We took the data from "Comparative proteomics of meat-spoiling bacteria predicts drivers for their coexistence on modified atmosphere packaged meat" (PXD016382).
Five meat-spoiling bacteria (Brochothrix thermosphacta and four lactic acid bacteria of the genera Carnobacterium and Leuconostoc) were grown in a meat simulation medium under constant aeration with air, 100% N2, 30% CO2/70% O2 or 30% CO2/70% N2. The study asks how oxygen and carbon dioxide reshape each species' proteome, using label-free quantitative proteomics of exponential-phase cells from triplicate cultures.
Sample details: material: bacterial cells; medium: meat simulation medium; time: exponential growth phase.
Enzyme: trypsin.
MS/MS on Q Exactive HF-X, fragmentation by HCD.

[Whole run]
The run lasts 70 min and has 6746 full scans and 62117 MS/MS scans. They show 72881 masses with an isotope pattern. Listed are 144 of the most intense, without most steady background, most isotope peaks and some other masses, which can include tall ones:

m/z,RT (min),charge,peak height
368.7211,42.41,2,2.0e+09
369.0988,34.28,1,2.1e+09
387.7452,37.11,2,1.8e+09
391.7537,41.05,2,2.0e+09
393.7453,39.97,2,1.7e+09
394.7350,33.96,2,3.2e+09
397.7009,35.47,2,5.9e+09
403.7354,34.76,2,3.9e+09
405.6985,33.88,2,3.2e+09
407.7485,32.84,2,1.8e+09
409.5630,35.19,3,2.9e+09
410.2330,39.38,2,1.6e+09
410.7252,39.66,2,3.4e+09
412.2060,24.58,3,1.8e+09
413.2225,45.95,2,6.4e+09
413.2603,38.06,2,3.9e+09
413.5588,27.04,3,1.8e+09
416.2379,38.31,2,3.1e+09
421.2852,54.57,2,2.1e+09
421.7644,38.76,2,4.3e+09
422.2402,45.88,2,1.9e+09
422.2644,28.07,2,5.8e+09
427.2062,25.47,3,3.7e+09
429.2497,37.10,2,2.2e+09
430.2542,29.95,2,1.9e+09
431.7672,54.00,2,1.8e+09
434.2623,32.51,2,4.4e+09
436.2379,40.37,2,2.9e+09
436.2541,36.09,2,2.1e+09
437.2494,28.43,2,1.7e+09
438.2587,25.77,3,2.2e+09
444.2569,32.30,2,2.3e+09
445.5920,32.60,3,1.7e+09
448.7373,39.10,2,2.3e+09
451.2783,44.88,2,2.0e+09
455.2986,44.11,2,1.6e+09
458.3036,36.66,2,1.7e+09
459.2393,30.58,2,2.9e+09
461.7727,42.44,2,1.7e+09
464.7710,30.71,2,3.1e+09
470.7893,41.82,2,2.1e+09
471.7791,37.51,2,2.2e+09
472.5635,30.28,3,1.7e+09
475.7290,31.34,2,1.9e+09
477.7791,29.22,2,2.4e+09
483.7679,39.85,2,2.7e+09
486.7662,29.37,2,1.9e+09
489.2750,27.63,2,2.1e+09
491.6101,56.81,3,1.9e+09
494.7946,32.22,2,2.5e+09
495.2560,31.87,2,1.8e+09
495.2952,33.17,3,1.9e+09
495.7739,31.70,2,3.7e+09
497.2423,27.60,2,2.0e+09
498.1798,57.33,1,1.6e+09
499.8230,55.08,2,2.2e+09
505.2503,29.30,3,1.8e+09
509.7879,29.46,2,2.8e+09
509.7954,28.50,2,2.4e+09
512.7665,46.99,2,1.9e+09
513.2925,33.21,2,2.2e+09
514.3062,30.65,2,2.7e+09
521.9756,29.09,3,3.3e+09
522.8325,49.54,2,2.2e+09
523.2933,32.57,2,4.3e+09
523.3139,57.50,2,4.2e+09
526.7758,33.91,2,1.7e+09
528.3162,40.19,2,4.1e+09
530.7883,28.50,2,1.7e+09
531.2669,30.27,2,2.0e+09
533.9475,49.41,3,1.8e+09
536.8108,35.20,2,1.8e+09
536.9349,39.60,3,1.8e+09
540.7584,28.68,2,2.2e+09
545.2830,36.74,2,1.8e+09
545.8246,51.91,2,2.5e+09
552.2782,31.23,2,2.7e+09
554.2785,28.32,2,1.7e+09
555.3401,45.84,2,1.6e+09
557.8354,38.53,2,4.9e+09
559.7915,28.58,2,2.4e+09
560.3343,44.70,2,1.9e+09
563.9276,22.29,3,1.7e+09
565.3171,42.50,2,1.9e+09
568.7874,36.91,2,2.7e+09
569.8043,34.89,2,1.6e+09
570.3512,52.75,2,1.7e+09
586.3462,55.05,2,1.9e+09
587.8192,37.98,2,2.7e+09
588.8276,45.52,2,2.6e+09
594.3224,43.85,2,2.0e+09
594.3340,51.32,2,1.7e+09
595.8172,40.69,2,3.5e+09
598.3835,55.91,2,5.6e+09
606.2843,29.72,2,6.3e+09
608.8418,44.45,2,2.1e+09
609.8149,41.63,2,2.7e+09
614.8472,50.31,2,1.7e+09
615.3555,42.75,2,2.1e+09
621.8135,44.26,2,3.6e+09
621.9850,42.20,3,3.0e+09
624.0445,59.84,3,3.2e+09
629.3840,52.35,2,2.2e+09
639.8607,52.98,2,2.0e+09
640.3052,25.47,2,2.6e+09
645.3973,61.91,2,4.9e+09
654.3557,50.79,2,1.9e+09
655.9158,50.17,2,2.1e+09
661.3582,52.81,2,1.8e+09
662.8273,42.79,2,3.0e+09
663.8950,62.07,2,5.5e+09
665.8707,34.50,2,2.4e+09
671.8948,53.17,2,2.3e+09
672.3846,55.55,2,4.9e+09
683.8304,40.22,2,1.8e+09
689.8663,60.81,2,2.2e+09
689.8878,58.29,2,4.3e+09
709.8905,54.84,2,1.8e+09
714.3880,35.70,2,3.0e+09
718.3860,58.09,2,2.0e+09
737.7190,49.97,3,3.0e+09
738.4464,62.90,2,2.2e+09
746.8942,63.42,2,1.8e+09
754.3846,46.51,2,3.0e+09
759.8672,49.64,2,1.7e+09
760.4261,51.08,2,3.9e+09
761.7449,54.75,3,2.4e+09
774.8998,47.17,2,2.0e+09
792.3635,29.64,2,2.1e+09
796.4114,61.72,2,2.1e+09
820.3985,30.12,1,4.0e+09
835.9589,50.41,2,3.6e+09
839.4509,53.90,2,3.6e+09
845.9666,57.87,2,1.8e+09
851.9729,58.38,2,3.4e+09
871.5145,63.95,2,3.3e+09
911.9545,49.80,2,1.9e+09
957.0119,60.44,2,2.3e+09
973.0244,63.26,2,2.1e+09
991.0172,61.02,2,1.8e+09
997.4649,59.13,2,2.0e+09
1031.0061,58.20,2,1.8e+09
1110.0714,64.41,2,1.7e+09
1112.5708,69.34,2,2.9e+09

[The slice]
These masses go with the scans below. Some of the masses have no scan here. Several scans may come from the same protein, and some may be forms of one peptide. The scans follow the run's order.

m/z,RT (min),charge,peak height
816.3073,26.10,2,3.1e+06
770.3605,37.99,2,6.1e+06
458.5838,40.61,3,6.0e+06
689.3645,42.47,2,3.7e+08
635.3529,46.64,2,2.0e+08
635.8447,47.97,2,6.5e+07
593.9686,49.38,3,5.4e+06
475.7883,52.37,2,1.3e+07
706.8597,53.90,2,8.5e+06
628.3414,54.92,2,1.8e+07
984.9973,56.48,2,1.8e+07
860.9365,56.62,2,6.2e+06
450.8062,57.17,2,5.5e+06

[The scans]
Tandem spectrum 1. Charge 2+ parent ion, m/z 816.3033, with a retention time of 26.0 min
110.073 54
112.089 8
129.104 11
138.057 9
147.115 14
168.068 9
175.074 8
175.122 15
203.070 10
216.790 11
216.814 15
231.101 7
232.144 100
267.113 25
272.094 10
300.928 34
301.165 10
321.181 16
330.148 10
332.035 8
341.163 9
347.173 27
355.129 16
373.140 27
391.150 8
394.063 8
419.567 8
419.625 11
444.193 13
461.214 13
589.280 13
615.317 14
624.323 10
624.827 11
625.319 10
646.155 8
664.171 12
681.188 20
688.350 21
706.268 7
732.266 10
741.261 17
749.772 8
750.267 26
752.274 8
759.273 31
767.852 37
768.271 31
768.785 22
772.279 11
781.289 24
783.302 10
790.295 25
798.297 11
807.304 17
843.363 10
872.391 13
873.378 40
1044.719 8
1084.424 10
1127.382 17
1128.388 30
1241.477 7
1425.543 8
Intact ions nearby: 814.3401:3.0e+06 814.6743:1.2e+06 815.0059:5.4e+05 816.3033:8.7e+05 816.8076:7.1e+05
Call: no confident match

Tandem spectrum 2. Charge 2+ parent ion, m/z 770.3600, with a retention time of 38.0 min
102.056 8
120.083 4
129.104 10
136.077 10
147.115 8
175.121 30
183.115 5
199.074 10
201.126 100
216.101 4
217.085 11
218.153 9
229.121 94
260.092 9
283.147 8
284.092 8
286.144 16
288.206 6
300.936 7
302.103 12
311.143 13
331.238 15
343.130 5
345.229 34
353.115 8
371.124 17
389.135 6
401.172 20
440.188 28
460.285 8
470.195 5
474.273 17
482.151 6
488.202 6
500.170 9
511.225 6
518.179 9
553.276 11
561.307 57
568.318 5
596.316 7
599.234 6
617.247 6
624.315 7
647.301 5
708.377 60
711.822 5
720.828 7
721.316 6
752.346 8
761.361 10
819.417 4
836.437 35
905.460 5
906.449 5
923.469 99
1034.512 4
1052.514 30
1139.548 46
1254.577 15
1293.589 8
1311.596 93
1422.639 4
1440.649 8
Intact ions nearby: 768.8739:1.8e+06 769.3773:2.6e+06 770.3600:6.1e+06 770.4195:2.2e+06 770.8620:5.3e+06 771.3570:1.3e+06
Call: VEGDSESQFSEGIR
Conf.: 99%
Source protein: DUF5085 domain-containing protein (CKN69_01130, A0A2R7ZYY5)
Assignments:
imm. E: 102.056
imm. F: 120.083
y1: 175.121
SE-H2O internal: 199.074
a2: 201.126
SQ internal: 216.101
SE internal: 217.085
b2: 229.121
GDS internal: 260.092
EGD-H2O internal: 284.092
b3: 286.144
y2: 288.206
EGD internal: 302.103
y3: 345.229
EGDS internal: 389.135
b4: 401.172
b5-H2O: 470.195
y4: 474.273
b5: 488.202
y5: 561.307
b6-H2O: 599.234
b6: 617.247
y12-H2O(2+): 647.301
y6: 708.377
y13-H2O(2+): 711.822
y13(2+): 720.828
p-H2O(2+): 761.361
y7-NH3: 819.417
y7: 836.437
y8-H2O: 905.460
y8-NH3: 906.449
y8: 923.469
y9-H2O: 1034.512
y9: 1052.514
y10: 1139.548
y11: 1254.577
y12-H2O: 1293.589
y12: 1311.596
y13-H2O: 1422.639
y13: 1440.649

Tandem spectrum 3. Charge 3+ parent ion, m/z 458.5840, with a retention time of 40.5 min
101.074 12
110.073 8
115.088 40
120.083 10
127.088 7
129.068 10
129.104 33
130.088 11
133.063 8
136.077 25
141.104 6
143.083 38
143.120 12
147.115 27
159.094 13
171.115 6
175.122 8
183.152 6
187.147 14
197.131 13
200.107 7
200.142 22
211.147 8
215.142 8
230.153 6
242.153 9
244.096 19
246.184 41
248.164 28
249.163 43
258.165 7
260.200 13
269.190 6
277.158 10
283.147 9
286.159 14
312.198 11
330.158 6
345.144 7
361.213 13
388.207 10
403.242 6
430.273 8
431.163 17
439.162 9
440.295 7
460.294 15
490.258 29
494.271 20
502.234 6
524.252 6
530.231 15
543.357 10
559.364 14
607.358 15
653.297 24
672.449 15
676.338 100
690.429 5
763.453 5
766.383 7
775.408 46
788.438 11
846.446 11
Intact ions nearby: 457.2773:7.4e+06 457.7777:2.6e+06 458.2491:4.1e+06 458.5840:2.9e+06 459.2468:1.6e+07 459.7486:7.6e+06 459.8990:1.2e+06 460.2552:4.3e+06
Call: no reliable match

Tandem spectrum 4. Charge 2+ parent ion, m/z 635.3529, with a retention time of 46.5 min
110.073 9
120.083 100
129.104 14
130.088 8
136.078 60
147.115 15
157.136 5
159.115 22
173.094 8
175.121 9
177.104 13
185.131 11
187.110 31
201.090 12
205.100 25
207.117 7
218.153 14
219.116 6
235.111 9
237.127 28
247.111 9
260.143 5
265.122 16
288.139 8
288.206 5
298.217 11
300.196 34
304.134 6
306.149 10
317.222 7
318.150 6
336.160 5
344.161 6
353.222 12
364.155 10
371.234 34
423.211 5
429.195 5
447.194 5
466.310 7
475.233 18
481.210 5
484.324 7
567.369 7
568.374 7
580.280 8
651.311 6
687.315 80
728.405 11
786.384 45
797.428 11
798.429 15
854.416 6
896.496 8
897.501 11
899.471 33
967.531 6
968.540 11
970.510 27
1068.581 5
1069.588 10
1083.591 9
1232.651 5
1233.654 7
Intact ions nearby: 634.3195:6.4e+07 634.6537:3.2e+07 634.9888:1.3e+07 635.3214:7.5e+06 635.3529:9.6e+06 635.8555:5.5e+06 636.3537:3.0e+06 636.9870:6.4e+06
Call: SVLAIVPDNGER
Conf.: 99%
Source protein: Cysteine synthase (cysK, A0A7Z8CYT5)
Assignments:
a2: 159.115
y1: 175.121
b2: 187.110
LAI internal: 298.217
b3: 300.196
y6(2+): 344.161
b4-H2O: 353.222
b4: 371.234
b5-H2O: 466.310
y4: 475.233
b5: 484.324
y6: 687.315
y7: 786.384
y8: 899.471
y9: 970.510
y10: 1083.591

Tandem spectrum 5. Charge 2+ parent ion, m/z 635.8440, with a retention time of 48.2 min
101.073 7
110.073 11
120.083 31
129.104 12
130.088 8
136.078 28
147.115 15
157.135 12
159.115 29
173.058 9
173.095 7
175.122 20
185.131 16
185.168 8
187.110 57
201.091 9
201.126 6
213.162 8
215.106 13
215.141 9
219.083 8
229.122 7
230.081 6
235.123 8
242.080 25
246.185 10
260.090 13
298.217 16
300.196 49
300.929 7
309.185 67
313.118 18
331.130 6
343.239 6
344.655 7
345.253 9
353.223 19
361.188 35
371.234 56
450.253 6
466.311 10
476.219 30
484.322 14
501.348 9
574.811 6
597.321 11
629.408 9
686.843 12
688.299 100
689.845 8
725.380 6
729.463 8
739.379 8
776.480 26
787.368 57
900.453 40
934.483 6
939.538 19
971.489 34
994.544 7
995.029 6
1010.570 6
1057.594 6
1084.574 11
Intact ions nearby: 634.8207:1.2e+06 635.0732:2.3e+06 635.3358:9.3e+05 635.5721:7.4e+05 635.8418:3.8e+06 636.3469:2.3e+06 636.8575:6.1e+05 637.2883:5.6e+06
Relative to scan 4, the neutral mass is about 0.98 Da heavier. The peaks in common include that scan's b2, b3, b4, b5 and y1. Moved by the same mass, divided by the ion's charge: that scan's y4 to 476.219, y6 to 688.299, y6(2+) to 344.655, y7 to 787.368, y8 to 900.453.
Call: SVLAIVPDN[Deamidated]GER
Conf.: 99%
Source protein: Cysteine synthase (cysK, A0A7Z8CYT5)
Assignments:
LA-CO internal: 157.135
a2: 159.115
N[Deamidated]G internal: 173.058
y1: 175.122
LA internal: 185.131
VL-CO internal: 185.168
b2: 187.110
VL internal: 213.162
LAI internal: 298.217
b3: 300.196
a4: 343.239
y6(2+): 344.655
b4-H2O: 353.223
y3: 361.188
b4: 371.234
b5-H2O: 466.311
y4: 476.219
b5: 484.322
y6: 688.299
y7: 787.368
y8: 900.453
y9: 971.489
y10: 1084.574

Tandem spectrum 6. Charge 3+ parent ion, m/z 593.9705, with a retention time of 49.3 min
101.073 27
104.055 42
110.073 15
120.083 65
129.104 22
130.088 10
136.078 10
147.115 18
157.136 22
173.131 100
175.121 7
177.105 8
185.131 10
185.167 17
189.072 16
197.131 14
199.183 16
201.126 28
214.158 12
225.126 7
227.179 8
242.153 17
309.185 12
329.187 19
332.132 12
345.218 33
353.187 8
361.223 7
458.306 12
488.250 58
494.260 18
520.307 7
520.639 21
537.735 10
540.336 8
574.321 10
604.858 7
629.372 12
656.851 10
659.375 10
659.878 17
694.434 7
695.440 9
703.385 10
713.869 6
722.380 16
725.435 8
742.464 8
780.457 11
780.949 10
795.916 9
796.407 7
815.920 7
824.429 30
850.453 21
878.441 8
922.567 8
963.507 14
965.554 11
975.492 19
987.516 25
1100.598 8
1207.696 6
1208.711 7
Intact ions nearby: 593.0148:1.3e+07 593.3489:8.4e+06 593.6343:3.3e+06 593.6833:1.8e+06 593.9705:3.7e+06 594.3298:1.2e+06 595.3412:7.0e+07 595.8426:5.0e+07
Call: MGFNQTIHFENVVSR via the M+1 peak
Conf.: 99%
Source protein: DUF5085 domain-containing protein (CKN69_01130, A0A2R7ZYY5)
Assignments:
imm. Q: 101.073
imm. M: 104.055
imm. H: 110.073
imm. F: 120.083
y1: 175.121
b2: 189.072
y3: 361.223
y8(2+): 494.260
y11-NH3(2+): 656.851
y6: 703.385
y12-NH3(2+): 713.869
y12(2+): 722.380
y13(2+): 795.916
y14-NH3(2+): 815.920
y14(2+): 824.429
y7: 850.453
y8: 987.516
y9: 1100.598

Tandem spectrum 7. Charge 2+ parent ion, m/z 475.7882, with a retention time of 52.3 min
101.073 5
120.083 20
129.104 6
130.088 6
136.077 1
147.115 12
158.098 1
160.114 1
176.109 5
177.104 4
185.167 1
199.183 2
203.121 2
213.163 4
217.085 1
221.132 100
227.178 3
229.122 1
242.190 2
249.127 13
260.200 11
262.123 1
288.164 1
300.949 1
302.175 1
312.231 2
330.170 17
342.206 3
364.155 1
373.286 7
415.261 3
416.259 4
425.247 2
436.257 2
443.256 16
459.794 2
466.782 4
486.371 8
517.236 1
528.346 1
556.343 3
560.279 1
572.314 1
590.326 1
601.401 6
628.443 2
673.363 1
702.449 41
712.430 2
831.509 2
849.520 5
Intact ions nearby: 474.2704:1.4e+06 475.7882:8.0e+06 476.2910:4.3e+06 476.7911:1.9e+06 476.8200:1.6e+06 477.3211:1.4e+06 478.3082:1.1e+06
Call: TFTDILIK
Conf.: 99%
Source protein: DUF5085 domain-containing protein (CKN69_01130, A0A2R7ZYY5)
Assignments:
imm. F: 120.083
y1-H2O: 129.104
y1-NH3: 130.088
y1: 147.115
IL-CO internal: 199.183
TD internal: 217.085
a2: 221.132
IL internal: 227.178
DI internal: 229.122
y2-H2O: 242.190
b2: 249.127
y2: 260.200
TDI internal: 330.170
DIL internal: 342.206
FTD internal: 364.155
y3: 373.286
y7-H2O(2+): 416.259
TDIL internal: 443.256
p-H2O(2+): 466.782
y4: 486.371
b5-H2O: 560.279
y5: 601.401
b6-H2O: 673.363
y6: 702.449
y7-H2O: 831.509
y7: 849.520

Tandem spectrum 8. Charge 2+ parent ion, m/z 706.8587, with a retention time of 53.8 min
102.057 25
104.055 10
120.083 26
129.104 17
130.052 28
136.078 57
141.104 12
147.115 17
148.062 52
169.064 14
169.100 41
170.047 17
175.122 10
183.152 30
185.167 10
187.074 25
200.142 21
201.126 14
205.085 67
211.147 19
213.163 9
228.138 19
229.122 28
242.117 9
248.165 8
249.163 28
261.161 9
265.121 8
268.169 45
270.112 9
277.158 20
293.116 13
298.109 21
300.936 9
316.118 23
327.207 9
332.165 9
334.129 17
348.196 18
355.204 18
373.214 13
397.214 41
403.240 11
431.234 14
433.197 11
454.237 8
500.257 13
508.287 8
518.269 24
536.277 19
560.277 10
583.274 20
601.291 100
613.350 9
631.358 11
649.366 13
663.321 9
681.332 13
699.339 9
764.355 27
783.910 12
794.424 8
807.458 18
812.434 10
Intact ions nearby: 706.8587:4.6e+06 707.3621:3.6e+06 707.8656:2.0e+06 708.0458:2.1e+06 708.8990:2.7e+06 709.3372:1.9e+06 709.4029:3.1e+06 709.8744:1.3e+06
Call: YLSTALYPAVEGE
Conf.: 99%
Source protein: Cysteine synthase (cysK, A0A7Z8CYT5)
Assignments:
imm. E: 102.057
y1-H2O: 130.052
imm. Y: 136.078
PA-CO internal: 141.104
y1: 148.062
PA internal: 169.100
y2-H2O: 187.074
LS internal: 201.126
y2: 205.085
VE internal: 229.122
a2: 249.163
PAV internal: 268.169
b2: 277.158
y3-H2O: 316.118
YPA internal: 332.165
y3: 334.129
ALY internal: 348.196
LSTA internal: 373.214
PAVE internal: 397.214
YPAV internal: 431.234
y4: 433.197
PAVEG internal: 454.237
a5: 508.287
b5-H2O: 518.269
b5: 536.277
y6-H2O: 583.274
y6: 601.291
b6-H2O: 631.358
b6: 649.366
y7: 764.355
b7-H2O: 794.424
b7: 812.434

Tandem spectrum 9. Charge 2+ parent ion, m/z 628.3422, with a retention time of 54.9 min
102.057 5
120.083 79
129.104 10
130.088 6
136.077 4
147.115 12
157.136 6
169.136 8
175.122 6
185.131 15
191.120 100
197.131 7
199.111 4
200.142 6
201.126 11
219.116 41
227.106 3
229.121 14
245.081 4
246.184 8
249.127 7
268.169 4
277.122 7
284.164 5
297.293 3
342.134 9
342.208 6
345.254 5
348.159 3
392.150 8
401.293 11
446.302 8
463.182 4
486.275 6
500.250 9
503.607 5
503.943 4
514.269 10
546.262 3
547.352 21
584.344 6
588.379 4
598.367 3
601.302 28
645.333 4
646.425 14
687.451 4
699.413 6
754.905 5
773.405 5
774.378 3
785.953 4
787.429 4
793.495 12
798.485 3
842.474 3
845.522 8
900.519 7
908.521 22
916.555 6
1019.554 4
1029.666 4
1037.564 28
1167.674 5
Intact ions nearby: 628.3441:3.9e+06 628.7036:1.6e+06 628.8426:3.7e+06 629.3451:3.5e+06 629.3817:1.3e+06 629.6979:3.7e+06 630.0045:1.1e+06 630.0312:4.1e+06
Call: AFEDFVTTVVK
Conf.: 99%
Source protein: DUF5085 domain-containing protein (CKN69_01130, A0A2R7ZYY5)
Assignments:
imm. E: 102.057
imm. F: 120.083
y1-H2O: 129.104
y1-NH3: 130.088
y1: 147.115
a2: 191.120
VT internal: 201.126
b2: 219.116
ED internal: 245.081
y2: 246.184
FE-CO internal: 249.127
FE internal: 277.122
y3: 345.254
b3: 348.159
FED internal: 392.150
y4: 446.302
y5: 547.352
y6: 646.425
y7: 793.495
y8: 908.521
y9-H2O: 1019.554
y9: 1037.564

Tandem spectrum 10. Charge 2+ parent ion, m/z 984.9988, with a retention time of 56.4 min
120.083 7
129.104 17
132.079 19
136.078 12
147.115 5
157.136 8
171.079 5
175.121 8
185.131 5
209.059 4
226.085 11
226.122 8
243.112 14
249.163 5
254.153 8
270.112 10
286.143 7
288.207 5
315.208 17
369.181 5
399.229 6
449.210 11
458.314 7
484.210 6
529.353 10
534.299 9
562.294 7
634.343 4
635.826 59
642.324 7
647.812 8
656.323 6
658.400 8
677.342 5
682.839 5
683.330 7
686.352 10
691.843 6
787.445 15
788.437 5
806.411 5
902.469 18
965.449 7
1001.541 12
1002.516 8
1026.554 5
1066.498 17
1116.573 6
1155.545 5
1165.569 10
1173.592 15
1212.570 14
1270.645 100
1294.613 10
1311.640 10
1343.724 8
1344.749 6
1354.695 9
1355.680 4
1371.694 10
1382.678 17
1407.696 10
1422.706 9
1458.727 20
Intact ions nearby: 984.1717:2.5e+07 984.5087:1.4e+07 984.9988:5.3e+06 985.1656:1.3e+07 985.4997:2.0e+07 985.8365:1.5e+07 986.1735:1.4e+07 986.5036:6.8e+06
Call: IYDGILEVTSEDALGM[Oxidation]AR
Conf.: 90%
Source protein: Cysteine synthase (cysK, A0A7Z8CYT5)
Assignments:
imm. Y: 136.078
y1: 175.121
a2: 249.163
b4: 449.210
a5: 534.299
b5: 562.294
y6: 634.343
y12(2+): 647.812
y9: 965.449
y10: 1066.498
y11: 1165.569
y12: 1294.613
y13: 1407.696

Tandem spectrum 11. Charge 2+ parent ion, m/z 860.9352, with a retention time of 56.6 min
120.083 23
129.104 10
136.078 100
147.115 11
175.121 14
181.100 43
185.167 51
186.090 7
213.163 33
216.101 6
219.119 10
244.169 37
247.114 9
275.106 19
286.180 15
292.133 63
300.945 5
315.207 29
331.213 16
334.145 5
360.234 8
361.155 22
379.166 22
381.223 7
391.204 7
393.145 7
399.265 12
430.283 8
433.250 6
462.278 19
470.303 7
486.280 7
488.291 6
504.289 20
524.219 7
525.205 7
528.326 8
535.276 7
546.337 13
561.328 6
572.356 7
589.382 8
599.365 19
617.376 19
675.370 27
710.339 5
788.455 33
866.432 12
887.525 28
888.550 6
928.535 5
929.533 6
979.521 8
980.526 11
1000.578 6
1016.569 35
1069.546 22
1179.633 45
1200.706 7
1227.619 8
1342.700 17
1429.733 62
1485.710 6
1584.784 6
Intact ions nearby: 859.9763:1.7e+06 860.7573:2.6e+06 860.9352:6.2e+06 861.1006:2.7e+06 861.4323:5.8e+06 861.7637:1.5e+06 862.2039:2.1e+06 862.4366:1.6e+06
Call: YQSYYEVINMVGVR
Conf.: 99%
Source protein: DUF5085 domain-containing protein (CKN69_01130, A0A2R7ZYY5)
Assignments:
imm. Y: 136.078
y1: 175.121
VI-CO internal: 185.167
VI internal: 213.163
QS internal: 216.101
b2-NH3: 275.106
b2: 292.133
y3: 331.213
b3-H2O: 361.155
b3: 379.166
y4: 430.283
b4-H2O: 524.219
b4-NH3: 525.205
y5: 561.328
y6: 675.370
y7: 788.455
y8: 887.525
y9: 1016.569
y10: 1179.633
y11: 1342.700
y12: 1429.733

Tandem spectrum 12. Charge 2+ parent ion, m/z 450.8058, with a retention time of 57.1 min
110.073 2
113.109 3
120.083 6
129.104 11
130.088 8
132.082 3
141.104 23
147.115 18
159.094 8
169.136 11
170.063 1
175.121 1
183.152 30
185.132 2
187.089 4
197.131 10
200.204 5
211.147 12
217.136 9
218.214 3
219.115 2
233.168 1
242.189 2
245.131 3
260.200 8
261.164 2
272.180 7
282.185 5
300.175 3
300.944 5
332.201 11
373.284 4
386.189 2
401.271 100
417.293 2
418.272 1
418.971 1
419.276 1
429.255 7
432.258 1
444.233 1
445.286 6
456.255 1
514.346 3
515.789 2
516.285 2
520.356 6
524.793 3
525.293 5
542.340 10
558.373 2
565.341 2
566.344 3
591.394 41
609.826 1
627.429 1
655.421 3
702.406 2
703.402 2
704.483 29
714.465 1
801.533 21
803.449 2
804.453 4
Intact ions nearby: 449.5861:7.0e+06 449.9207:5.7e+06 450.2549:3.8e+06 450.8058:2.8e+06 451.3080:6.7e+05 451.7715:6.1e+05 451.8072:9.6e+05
Call: VPIAFLLK
Conf.: 99%
Source protein: Divergent PAP2 family protein (CKN69_05295, A0A2R8A2V6)
Assignments:
imm. F: 120.083
y1-H2O: 129.104
y1-NH3: 130.088
y1: 147.115
a2: 169.136
PI-CO internal: 183.152
IA internal: 185.132
b2: 197.131
PI internal: 211.147
AF internal: 219.115
FL-CO internal: 233.168
y2-H2O: 242.189
y2: 260.200
FL internal: 261.164
PIA internal: 282.185
IAF internal: 332.201
y3: 373.284
y7(2+): 401.271
PIAF internal: 429.255
IAFL internal: 445.286
y4: 520.356
PIAFL internal: 542.340
y5: 591.394
y6: 704.483
y7: 801.533
Another precursor seems to contribute: IWPFTHFGTLK, charge 3, m/z 449.59; its peaks: b2 300.175, y4 418.272, y5 565.341, y6 702.406, y7 803.449

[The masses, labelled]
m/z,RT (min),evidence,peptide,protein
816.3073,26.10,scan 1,unknown,-
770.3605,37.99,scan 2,VEGDSESQFSEGIR,DUF5085 domain-containing protein (A0A2R7ZYY5)
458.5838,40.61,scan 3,unknown,-
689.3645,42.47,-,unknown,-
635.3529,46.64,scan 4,SVLAIVPDNGER,cysK
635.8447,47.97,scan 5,SVLAIVPDN[Deamidated]GER,cysK
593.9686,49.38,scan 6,MGFNQTIHFENVVSR via the M+1 peak,DUF5085 domain-containing protein (A0A2R7ZYY5)
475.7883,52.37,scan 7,TFTDILIK,DUF5085 domain-containing protein (A0A2R7ZYY5)
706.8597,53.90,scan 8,YLSTALYPAVEGE,cysK
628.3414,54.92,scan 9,AFEDFVTTVVK,DUF5085 domain-containing protein (A0A2R7ZYY5)
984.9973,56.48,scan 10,IYDGILEVTSEDALGM[Oxidation]AR,cysK
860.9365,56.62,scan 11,YQSYYEVINMVGVR,DUF5085 domain-containing protein (A0A2R7ZYY5)
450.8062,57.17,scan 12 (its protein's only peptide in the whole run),VPIAFLLK,Divergent PAP2 family protein (A0A2R8A2V6) (rests on one peptide)

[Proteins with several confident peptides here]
- Scans 2, 6, 7, 9 and 11: 5 peptides of DUF5085 domain-containing protein (CKN69_01130, A0A2R7ZYY5). These scans cover residues 13-27, 39-49, 94-121 and 149-156 of its 161 residues.
- Scans 4, 5, 8 and 10: 3 peptides of Cysteine synthase (cysK, A0A7Z8CYT5). These scans cover residues 237-254 and 287-311 of its 311 residues.